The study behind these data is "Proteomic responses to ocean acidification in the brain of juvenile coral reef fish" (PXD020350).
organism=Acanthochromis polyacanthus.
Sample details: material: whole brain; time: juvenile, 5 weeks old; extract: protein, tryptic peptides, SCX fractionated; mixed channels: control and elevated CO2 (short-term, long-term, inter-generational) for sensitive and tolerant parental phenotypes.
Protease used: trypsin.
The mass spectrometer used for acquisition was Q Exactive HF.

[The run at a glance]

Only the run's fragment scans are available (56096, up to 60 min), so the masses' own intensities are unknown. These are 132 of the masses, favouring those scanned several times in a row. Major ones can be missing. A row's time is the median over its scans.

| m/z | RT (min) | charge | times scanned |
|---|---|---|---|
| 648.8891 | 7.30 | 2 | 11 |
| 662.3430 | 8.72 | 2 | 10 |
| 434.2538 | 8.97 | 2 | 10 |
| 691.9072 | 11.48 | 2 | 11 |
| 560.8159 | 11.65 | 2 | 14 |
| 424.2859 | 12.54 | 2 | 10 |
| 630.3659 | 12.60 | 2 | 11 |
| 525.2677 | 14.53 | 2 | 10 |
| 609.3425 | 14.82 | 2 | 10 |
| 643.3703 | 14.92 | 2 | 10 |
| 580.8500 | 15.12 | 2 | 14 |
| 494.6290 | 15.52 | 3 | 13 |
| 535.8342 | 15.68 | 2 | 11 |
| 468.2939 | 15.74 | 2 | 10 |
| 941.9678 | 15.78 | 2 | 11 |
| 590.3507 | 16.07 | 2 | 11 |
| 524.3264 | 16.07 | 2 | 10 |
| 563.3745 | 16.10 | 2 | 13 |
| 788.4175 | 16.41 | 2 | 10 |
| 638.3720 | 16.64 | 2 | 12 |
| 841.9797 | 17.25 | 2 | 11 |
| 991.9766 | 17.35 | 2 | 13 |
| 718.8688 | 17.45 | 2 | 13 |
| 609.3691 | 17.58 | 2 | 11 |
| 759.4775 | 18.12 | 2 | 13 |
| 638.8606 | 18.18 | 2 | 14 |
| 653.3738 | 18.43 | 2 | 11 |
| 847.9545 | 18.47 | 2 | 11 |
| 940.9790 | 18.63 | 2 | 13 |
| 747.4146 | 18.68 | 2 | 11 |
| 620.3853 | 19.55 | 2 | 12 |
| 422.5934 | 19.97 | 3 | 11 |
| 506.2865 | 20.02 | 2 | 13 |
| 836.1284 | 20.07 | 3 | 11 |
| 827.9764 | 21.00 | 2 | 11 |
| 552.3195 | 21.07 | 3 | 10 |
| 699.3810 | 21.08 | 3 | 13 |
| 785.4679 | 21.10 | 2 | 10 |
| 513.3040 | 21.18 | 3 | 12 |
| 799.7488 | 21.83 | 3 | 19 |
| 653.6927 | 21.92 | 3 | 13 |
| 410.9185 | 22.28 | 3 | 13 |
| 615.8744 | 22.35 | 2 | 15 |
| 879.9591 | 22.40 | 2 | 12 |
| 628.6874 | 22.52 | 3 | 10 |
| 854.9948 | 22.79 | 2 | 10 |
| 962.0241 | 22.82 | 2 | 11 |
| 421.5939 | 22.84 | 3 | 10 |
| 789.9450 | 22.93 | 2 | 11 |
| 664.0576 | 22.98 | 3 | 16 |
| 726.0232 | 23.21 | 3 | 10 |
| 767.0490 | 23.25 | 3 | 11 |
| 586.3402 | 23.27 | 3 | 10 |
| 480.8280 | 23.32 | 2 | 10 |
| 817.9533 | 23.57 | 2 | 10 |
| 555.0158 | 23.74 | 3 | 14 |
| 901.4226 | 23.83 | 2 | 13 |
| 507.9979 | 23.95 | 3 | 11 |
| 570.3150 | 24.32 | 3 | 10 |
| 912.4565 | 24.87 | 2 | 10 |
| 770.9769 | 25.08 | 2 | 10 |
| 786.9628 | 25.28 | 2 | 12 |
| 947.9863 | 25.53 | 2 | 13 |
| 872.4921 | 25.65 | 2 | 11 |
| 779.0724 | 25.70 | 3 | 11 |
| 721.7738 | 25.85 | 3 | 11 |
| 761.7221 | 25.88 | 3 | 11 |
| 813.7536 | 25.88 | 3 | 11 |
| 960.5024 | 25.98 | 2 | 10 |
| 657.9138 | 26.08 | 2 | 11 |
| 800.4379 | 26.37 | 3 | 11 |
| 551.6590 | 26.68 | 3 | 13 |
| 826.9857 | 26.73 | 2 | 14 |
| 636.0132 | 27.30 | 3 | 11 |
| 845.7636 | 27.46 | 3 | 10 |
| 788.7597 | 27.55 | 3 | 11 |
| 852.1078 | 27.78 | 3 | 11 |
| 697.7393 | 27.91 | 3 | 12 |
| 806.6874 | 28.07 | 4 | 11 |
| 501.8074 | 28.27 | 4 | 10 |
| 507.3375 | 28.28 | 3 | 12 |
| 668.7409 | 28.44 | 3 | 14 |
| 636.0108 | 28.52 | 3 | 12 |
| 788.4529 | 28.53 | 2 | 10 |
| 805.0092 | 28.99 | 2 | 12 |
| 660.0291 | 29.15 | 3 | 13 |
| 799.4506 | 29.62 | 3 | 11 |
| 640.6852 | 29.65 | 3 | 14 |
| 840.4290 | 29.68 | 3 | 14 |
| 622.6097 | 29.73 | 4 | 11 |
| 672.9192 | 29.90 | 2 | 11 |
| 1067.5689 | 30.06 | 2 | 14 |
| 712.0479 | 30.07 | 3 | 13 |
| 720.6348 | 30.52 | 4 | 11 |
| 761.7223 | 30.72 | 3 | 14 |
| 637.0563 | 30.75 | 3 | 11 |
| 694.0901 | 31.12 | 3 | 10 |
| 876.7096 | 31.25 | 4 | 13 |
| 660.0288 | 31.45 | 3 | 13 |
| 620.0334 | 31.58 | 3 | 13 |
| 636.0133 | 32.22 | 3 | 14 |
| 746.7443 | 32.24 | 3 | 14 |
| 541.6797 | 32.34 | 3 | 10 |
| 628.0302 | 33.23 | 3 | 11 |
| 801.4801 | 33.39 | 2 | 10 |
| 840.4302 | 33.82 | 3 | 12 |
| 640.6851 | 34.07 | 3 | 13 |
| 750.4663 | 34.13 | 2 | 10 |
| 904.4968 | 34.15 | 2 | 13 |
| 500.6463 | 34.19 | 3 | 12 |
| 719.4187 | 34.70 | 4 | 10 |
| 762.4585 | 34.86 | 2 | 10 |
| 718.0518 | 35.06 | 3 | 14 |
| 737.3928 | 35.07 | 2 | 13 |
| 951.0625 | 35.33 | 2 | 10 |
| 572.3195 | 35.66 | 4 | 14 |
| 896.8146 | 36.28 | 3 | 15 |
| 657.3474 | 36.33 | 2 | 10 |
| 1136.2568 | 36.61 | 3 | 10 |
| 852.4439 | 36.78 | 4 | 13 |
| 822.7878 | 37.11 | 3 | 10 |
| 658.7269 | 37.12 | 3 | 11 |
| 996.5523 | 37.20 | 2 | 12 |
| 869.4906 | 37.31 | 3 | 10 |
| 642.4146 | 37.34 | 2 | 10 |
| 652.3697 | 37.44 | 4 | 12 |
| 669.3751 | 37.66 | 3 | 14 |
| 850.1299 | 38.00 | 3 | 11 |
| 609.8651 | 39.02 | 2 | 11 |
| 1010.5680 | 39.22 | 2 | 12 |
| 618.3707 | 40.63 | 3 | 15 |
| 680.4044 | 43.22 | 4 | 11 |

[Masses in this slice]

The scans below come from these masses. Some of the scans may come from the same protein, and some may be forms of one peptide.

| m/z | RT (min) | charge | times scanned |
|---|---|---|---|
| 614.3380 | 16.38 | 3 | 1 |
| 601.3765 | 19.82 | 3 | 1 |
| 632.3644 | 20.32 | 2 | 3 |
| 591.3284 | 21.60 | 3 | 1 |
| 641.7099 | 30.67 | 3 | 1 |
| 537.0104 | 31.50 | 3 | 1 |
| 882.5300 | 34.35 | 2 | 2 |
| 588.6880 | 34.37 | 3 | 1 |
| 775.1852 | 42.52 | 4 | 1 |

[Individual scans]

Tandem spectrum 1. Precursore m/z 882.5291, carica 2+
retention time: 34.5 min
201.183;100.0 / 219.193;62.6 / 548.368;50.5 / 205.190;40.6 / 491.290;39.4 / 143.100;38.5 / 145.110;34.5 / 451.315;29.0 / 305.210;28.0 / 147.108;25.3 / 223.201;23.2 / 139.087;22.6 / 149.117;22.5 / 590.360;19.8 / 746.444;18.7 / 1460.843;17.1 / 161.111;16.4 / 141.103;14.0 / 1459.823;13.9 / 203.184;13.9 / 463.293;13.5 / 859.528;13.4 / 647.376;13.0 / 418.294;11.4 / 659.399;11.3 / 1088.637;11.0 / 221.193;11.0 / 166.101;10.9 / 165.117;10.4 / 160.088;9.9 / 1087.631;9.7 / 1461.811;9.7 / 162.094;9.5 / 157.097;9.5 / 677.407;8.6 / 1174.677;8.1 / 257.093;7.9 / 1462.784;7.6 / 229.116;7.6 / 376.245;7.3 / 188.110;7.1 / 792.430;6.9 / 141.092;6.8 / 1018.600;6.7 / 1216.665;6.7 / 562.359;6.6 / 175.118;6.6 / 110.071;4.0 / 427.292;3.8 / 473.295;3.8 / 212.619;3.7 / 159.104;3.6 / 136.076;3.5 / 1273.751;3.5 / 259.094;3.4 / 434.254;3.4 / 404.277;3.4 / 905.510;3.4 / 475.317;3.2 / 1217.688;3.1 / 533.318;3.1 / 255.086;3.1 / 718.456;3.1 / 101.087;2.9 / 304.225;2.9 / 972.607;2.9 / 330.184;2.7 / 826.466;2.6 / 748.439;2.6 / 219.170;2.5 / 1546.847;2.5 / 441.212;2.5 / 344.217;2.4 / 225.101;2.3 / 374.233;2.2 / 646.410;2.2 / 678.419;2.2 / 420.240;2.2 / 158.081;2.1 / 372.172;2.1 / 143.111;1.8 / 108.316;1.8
Marked peaks: 451.315 = y(1), 548.368 = y(2), 677.407 = y(3), 792.430 = y(4), 905.510 = y(5), 1018.600 = y(6), 1174.677 = y(8), 1273.751 = y(9), 491.290 = b(1), 590.360 = b(2), 647.376 = b(3), 746.444 = b(4), 859.528 = b(5), 972.607 = b(6), 1087.631 = b(7), 1216.665 = b(8), 659.399 = y(3)-18, 463.293 = a(1), 562.359 = a(2), 305.210 = whole tag, 1088.637 = b(7) isotope
First choice: (itraq8)-WVGVILDEPK(itraq8) 0.99
Protein: Dynactin subunit 1 (A0A3Q1G6G9)

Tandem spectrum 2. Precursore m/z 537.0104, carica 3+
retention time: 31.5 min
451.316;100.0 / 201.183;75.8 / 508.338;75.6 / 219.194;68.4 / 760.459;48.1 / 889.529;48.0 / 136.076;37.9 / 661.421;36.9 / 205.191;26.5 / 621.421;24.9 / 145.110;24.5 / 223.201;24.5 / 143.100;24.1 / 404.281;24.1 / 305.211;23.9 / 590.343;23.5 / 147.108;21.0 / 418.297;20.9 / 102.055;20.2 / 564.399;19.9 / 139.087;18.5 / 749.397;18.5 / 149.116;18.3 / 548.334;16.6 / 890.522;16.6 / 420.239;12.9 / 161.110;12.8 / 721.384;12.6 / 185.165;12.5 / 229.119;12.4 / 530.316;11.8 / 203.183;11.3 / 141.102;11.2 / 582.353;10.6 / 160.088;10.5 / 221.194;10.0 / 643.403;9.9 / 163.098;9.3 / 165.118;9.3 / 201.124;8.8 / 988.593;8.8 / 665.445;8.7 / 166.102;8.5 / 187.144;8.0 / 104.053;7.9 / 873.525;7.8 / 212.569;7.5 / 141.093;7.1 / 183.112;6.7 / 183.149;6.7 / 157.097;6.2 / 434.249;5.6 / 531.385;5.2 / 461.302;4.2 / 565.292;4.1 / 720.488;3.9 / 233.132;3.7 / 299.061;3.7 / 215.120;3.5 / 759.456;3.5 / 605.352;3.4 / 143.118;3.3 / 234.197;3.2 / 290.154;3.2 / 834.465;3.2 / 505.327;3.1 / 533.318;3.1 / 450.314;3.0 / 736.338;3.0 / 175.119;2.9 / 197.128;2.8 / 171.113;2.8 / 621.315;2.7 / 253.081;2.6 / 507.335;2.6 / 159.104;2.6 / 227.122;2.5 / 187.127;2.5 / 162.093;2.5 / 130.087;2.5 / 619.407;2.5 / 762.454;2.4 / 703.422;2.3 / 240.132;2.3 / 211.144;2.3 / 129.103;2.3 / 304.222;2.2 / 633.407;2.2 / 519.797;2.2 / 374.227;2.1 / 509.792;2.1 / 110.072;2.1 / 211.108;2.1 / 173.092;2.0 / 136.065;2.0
Marked peaks: 451.316 = y(1), 508.338 = y(2), 621.421 = y(3), 720.488 = y(4), 404.281 = b(1), 461.302 = b(2), 548.334 = b(3), 661.421 = b(4), 889.529 = b(6), 988.593 = b(7), 530.316 = b(3)-18, 643.403 = b(4)-18, 102.055 = imm. E, 305.211 = whole tag
First choice: (itraq8)-VGSLVEVIGK(itraq8) 0.99
Protein: Dynactin subunit 1 (A0A3Q1G6G9)

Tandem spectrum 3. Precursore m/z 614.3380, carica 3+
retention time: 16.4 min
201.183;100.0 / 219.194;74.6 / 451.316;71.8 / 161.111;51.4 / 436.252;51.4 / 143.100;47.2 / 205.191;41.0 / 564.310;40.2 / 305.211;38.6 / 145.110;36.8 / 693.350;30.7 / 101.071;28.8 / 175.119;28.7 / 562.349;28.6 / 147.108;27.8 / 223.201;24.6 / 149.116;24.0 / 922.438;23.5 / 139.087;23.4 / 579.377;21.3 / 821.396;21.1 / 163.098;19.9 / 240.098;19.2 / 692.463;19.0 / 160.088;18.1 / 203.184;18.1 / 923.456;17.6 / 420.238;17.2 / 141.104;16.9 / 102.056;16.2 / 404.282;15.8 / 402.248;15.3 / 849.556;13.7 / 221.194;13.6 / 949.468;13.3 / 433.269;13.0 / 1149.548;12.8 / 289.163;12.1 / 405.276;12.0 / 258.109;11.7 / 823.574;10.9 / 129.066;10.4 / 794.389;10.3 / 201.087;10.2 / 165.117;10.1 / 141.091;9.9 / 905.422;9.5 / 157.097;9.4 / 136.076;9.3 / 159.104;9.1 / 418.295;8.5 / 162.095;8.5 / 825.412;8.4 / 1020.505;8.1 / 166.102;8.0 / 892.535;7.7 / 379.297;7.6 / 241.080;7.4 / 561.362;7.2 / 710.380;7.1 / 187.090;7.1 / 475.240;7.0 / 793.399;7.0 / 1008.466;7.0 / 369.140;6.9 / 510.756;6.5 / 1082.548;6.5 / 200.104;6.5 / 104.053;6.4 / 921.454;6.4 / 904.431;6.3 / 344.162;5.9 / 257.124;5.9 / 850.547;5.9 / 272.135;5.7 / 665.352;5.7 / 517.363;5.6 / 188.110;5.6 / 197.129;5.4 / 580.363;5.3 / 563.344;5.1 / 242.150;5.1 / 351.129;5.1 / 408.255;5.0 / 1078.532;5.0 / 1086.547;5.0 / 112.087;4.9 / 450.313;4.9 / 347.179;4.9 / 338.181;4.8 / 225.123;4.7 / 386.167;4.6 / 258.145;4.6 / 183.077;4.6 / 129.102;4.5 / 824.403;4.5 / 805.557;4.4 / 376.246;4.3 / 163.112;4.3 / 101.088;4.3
Marked peaks: 451.316 = y(1), 579.377 = y(2), 692.463 = y(3), 892.535 = y(5), 436.252 = b(1), 564.310 = b(2), 693.350 = b(3), 949.468 = b(5), 1020.505 = b(6), 1149.548 = b(7), 561.362 = y(2)-18, 562.349 = y(2)-17, 402.248 = y(4)-18^2, 408.255 = a(1), 665.352 = a(3), 386.167 = int(QEQ), 101.071 = imm. Q, 102.056 = imm. E, 104.053 = imm. M, 305.211 = whole tag
First choice: (itraq8)-MQEQQAELQK(itraq8) 0.99
Protein: Dynactin subunit 1 (A0A3Q1G6G9)

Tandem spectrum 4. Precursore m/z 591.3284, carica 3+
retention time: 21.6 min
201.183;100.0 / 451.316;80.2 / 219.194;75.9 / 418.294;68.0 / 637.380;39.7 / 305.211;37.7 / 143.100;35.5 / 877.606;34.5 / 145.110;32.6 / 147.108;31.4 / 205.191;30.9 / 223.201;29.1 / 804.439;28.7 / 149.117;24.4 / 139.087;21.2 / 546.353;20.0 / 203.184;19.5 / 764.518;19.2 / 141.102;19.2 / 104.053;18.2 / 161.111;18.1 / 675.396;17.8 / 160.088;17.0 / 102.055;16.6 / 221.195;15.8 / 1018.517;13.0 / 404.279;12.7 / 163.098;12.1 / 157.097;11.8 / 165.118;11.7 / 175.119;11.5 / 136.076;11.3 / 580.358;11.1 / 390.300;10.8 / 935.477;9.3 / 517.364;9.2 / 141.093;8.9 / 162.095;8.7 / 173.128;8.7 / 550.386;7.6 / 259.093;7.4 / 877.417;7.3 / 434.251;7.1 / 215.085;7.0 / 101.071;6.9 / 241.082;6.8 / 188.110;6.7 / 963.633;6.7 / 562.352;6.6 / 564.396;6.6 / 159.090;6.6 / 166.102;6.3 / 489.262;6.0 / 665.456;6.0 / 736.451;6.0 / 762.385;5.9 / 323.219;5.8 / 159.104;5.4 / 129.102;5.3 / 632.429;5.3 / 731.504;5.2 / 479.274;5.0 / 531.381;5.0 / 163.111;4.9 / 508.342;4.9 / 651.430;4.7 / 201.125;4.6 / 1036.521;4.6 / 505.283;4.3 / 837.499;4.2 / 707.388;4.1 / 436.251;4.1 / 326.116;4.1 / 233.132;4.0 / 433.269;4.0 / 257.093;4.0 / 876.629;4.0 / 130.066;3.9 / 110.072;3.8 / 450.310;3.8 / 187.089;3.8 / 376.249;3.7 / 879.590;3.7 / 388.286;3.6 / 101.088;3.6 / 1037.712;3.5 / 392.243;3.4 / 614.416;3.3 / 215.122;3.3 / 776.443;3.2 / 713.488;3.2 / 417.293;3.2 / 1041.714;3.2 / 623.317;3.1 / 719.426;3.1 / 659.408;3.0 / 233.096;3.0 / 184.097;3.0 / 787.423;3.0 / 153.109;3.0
Marked peaks: 451.316 = y(1), 580.358 = y(2), 637.380 = y(3), 736.451 = y(4), 837.499 = y(5), 418.294 = b(1), 546.353 = b(2), 675.396 = b(3), 804.439 = b(4), 935.477 = b(5), 1036.521 = b(6), 562.352 = y(2)-18, 719.426 = y(4)-17, 1018.517 = b(6)-18, 390.300 = a(1), 776.443 = a(4), 101.071 = imm. Q, 102.055 = imm. E, 104.053 = imm. M, 305.211 = whole tag
First choice: (itraq8)-LQEEMTVGEK(itraq8) 0.99
Protein: Dynactin subunit 1 (A0A3Q1G6G9)

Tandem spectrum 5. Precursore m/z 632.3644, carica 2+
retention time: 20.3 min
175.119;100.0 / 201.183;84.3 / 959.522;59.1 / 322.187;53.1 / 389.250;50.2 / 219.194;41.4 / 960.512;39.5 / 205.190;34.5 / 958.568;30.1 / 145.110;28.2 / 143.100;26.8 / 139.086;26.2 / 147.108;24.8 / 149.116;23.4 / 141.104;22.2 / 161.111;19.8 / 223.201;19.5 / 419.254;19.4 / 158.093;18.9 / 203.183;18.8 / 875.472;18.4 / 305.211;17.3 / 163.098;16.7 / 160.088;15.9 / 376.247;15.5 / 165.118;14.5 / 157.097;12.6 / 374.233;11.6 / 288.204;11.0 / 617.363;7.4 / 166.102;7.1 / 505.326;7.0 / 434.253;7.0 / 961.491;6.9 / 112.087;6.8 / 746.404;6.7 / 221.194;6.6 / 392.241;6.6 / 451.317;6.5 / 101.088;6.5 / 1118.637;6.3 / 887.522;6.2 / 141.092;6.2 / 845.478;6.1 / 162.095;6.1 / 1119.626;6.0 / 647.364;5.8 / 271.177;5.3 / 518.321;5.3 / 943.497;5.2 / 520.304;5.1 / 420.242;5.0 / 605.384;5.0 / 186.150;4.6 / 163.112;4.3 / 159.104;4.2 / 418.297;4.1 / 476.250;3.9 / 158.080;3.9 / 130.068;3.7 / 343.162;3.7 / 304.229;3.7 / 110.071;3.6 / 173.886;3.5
Marked peaks: 175.119 = y(1), 288.204 = y(2), 389.250 = y(3), 617.363 = y(5), 746.404 = y(6), 845.478 = y(7), 419.254 = b(1), 518.321 = b(2), 647.364 = b(3), 875.472 = b(5), 158.093 = y(1)-17, 271.177 = y(2)-17, 112.087 = imm. R-17, 305.211 = whole tag
First choice: (itraq8)-NVELDTLR 0.99
Protein: Dynactin subunit 1 (A0A3Q1G6G9)

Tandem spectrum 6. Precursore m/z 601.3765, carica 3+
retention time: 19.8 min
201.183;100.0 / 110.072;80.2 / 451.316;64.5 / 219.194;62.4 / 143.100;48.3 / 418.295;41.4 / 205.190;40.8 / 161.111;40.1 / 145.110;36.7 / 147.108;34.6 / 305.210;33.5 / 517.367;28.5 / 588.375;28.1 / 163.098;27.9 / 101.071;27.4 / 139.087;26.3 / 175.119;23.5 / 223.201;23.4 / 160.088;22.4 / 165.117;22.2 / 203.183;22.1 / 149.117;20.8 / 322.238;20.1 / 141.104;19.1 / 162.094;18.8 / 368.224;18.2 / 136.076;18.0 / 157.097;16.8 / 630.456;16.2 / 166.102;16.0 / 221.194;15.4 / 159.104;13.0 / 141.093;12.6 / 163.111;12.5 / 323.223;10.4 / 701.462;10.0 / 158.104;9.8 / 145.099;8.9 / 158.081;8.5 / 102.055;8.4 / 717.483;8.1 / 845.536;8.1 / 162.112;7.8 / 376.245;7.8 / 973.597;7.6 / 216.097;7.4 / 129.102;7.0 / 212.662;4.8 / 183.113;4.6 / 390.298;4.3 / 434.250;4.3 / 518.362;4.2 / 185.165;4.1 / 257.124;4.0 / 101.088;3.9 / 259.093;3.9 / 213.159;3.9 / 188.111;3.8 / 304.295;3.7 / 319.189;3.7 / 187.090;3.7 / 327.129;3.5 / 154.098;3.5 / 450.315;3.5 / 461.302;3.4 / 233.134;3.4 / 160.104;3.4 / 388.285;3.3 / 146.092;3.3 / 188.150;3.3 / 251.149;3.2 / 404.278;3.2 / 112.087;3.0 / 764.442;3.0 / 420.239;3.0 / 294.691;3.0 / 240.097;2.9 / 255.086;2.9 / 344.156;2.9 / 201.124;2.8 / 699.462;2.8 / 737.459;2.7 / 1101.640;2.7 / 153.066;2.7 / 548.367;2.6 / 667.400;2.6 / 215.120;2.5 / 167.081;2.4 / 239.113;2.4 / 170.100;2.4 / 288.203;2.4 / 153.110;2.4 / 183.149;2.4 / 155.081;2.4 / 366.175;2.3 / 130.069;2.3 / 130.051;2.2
Marked peaks: 451.316 = y(1), 588.375 = y(2), 294.691 = y(2)^2, 701.462 = y(3), 418.295 = b(1), 517.367 = b(2), 717.483 = b(4), 845.536 = b(5), 973.597 = b(6), 699.462 = b(4)-18, 667.400 = b(9)-18^2, 390.298 = a(1), 344.156 = int(SQQ), 101.071 = imm. Q, 110.072 = imm. H, 305.210 = whole tag
First choice: (itraq8)-LVLSQQQLHK(itraq8) 0.99
Protein: a variant or close relative of Dynactin subunit 1 (A0A3Q1G6G9)

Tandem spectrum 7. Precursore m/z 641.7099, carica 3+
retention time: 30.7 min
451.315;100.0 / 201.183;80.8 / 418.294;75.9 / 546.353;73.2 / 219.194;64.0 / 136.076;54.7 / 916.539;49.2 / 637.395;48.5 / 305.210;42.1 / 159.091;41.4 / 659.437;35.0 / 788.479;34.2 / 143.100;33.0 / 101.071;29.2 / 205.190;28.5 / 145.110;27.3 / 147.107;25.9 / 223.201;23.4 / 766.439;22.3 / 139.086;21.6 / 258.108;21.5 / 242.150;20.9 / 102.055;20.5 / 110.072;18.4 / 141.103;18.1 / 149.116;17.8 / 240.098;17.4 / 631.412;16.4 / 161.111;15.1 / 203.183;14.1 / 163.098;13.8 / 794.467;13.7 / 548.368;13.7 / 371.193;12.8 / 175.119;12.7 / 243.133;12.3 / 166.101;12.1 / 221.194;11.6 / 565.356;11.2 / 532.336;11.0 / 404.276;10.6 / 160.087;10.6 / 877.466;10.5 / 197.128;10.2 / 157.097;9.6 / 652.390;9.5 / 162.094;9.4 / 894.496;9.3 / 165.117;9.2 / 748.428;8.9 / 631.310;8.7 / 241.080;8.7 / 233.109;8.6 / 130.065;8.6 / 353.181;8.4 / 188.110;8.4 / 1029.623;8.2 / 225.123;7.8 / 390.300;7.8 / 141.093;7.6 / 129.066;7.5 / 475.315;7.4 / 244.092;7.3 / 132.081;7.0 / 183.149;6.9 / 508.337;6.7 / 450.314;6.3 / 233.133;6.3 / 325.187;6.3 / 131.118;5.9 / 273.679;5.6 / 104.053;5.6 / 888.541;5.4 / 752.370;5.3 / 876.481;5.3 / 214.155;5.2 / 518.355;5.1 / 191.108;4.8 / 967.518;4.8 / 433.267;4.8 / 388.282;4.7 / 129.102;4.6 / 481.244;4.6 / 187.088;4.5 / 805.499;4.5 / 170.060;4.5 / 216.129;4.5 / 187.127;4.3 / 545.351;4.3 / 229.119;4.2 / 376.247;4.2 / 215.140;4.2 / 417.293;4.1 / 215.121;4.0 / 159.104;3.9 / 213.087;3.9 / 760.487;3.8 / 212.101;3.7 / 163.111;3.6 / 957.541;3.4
Marked peaks: 451.315 = y(1), 637.395 = y(2), 766.439 = y(3), 894.496 = y(4), 418.294 = b(1), 546.353 = b(2), 659.437 = b(3), 788.479 = b(4), 916.539 = b(5), 1029.623 = b(6), 748.428 = y(3)-18, 876.481 = y(4)-18, 877.466 = y(4)-17, 390.300 = a(1), 518.355 = a(2), 760.487 = a(4), 888.541 = a(5), 353.181 = int(QLE-18), 371.193 = int(QLE), 101.071 = imm. Q, 102.055 = imm. E, 159.091 = imm. W, 305.210 = whole tag
First choice: (itraq8)-IQLEQLQEWK(itraq8) 0.99
Protein: Dynactin subunit 1 (A0A3Q1G6G9)

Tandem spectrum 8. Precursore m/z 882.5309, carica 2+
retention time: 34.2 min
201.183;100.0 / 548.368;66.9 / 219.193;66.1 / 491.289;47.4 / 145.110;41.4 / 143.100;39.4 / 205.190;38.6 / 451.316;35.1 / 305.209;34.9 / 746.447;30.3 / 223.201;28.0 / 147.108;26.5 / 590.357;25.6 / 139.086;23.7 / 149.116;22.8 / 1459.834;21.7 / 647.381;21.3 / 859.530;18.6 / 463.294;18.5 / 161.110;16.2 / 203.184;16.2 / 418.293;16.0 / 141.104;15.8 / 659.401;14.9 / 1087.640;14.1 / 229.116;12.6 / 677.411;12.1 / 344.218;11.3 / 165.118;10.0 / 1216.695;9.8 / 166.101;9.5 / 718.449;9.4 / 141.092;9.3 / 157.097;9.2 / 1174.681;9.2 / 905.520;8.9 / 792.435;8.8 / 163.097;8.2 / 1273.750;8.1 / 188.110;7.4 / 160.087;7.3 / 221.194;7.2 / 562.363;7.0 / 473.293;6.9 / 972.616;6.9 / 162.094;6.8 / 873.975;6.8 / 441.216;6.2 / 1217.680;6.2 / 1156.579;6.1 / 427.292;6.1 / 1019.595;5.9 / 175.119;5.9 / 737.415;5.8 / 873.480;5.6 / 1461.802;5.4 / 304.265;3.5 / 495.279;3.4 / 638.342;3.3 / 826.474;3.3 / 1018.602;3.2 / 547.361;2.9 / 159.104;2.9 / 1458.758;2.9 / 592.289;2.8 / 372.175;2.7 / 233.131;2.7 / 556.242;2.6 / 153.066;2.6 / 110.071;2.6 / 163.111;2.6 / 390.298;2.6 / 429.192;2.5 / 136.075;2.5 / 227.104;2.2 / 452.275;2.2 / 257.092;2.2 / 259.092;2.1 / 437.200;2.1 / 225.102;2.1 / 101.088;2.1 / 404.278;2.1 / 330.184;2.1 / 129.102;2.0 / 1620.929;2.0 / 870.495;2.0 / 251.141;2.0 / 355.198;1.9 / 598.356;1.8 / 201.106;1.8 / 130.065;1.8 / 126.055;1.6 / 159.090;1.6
The same precursor as scan 1 and at about the same time. Shared peaks include that scan's b(7), y(1), y(2), y(3), y(4), y(5), y(6) and y(9).
Marked peaks: 451.316 = y(1), 548.368 = y(2), 677.411 = y(3), 792.435 = y(4), 905.520 = y(5), 1018.602 = y(6), 1273.750 = y(9), 491.289 = b(1), 590.357 = b(2), 647.381 = b(3), 746.447 = b(4), 859.530 = b(5), 972.616 = b(6), 1087.640 = b(7), 659.401 = y(3)-18, 463.294 = a(1), 562.363 = a(2), 718.449 = a(4), 159.090 = imm. W, 305.209 = whole tag
First choice: (itraq8)-WVGVILDEPK(itraq8) 0.99
Protein: Dynactin subunit 1 (A0A3Q1G6G9)

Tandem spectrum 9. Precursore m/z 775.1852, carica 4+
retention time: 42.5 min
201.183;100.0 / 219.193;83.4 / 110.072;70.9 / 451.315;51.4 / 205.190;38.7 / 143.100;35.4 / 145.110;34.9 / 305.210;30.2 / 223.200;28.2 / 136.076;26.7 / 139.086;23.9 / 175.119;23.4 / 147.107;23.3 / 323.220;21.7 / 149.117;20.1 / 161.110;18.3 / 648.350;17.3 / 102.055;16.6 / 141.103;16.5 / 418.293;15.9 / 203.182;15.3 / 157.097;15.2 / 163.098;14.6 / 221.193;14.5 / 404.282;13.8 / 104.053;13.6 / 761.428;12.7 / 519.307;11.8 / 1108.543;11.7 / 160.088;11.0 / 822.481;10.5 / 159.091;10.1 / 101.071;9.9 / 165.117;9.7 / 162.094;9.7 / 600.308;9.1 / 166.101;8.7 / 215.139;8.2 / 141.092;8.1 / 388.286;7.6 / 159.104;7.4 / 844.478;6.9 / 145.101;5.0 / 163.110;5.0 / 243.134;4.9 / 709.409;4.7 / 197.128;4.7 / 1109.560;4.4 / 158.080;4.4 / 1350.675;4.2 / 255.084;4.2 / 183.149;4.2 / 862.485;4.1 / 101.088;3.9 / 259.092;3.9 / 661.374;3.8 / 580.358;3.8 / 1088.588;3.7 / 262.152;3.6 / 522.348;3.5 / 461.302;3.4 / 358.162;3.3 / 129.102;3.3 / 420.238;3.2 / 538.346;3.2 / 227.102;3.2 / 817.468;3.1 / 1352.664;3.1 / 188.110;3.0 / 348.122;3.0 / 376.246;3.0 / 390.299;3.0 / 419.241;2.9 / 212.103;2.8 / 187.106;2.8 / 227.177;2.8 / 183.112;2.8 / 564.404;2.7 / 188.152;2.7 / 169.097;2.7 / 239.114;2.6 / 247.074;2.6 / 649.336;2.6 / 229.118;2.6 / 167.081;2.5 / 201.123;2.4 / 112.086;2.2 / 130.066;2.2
Marked peaks: 451.315 = y(1), 580.358 = y(2), 709.409 = y(3), 822.481 = y(4), 1088.588 = y(6), 404.282 = b(1), 519.307 = b(2), 648.350 = b(3), 761.428 = b(4), 862.485 = b(5), 1108.543 = b(7), 1350.675 = b(9), 844.478 = b(5)-18, 348.122 = int(TMD), 358.162 = int(DEL), 102.055 = imm. E, 104.053 = imm. M, 110.072 = imm. H, 305.210 = whole tag
First choice: (itraq8)-VDELTMDLEILK(itraq8)HEIEEK(itraq8) via the M+1 peak 0.99
Protein: Dynactin subunit 1 (A0A3Q1G6G9)

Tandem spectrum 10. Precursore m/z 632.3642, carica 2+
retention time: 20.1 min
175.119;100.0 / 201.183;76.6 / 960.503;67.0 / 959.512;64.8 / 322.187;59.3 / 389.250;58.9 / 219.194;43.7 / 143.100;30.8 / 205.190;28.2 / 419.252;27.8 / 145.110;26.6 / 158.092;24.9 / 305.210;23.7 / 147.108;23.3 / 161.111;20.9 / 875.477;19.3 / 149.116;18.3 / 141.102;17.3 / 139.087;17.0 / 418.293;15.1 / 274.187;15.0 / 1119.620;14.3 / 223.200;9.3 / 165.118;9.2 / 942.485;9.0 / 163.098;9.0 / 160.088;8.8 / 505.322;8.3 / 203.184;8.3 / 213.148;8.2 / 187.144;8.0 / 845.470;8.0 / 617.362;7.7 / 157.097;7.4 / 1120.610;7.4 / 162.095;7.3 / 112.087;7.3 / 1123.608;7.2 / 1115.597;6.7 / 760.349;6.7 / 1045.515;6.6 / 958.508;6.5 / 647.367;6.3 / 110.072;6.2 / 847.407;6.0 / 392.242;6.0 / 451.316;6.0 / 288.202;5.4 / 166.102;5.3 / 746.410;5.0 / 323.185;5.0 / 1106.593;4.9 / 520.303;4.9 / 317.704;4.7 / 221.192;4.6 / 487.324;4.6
Same precursor as scan 5 and at about the same time. Shared peaks include scan 5's b(3), b(5), y(1), y(2), y(3), y(5), y(6) and y(7).
Marked peaks: 175.119 = y(1), 288.202 = y(2), 389.250 = y(3), 617.362 = y(5), 746.410 = y(6), 845.470 = y(7), 419.252 = b(1), 647.367 = b(3), 875.477 = b(5), 158.092 = y(1)-17, 958.508 = b(6)-18, 959.512 = b(6)-17, 112.087 = imm. R-17, 305.210 = whole tag
First choice: (itraq8)-NVELDTLR 0.99
Protein: Dynactin subunit 1 (A0A3Q1G6G9)

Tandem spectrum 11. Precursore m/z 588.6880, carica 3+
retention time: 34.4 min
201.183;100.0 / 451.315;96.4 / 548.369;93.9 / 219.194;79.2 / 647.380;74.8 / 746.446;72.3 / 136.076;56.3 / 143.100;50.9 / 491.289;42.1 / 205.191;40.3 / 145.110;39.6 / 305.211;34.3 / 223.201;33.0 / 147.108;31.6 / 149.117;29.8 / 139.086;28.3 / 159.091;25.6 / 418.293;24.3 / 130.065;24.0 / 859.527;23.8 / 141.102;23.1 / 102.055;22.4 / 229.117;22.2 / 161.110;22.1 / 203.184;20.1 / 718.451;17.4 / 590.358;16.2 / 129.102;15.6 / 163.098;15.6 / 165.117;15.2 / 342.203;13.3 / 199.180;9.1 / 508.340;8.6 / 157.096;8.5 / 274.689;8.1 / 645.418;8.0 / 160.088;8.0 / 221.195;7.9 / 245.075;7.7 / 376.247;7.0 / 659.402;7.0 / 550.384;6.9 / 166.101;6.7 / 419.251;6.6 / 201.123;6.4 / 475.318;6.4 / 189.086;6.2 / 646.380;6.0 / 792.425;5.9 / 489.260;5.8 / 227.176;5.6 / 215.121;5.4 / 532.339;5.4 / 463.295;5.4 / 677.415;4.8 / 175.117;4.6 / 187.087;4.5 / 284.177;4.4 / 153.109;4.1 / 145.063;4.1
The same neutral mass as scan 1, in a different charge state and at about the same time. The peaks in common include scan 1's b(2), b(3), b(4), b(5), y(1), y(2), y(3) and y(4).
Marked peaks: 451.315 = y(1), 548.369 = y(2), 274.689 = y(2)^2, 677.415 = y(3), 792.425 = y(4), 491.289 = b(1), 590.358 = b(2), 647.380 = b(3), 746.446 = b(4), 859.527 = b(5), 659.402 = y(3)-18, 463.295 = a(1), 718.451 = a(4), 342.203 = int(ILD), 102.055 = imm. E, 159.091 = imm. W, 305.211 = whole tag
First choice: (itraq8)-WVGVILDEPK(itraq8) 0.99
Protein: Dynactin subunit 1 (A0A3Q1G6G9)

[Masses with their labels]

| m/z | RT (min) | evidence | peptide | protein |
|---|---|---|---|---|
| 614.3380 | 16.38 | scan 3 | (itraq8)-MQEQQAELQK(itraq8) | Dynactin subunit 1 (A0A3Q1G6G9) |
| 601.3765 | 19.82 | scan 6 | (itraq8)-LVLSQQQLHK(itraq8) | a variant or close relative of Dynactin subunit 1 (A0A3Q1G6G9) |
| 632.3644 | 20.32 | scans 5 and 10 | (itraq8)-NVELDTLR | Dynactin subunit 1 (A0A3Q1G6G9) |
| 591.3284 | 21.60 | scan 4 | (itraq8)-LQEEMTVGEK(itraq8) | Dynactin subunit 1 (A0A3Q1G6G9) |
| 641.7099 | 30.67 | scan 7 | (itraq8)-IQLEQLQEWK(itraq8) | Dynactin subunit 1 (A0A3Q1G6G9) |
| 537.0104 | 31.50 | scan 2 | (itraq8)-VGSLVEVIGK(itraq8) | Dynactin subunit 1 (A0A3Q1G6G9) |
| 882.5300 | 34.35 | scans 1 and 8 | (itraq8)-WVGVILDEPK(itraq8) | Dynactin subunit 1 (A0A3Q1G6G9) |
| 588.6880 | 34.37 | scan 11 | (itraq8)-WVGVILDEPK(itraq8) | Dynactin subunit 1 (A0A3Q1G6G9) |
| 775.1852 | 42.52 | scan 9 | (itraq8)-VDELTMDLEILK(itraq8)HEIEEK(itraq8) via the M+1 peak | Dynactin subunit 1 (A0A3Q1G6G9) |

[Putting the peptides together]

- Scans 1, 2, 3, 4, 5, 6, 7, 8, 9, 10 and 11: 8 peptides of Dynactin subunit 1 (A0A3Q1G6G9) or of its close relatives.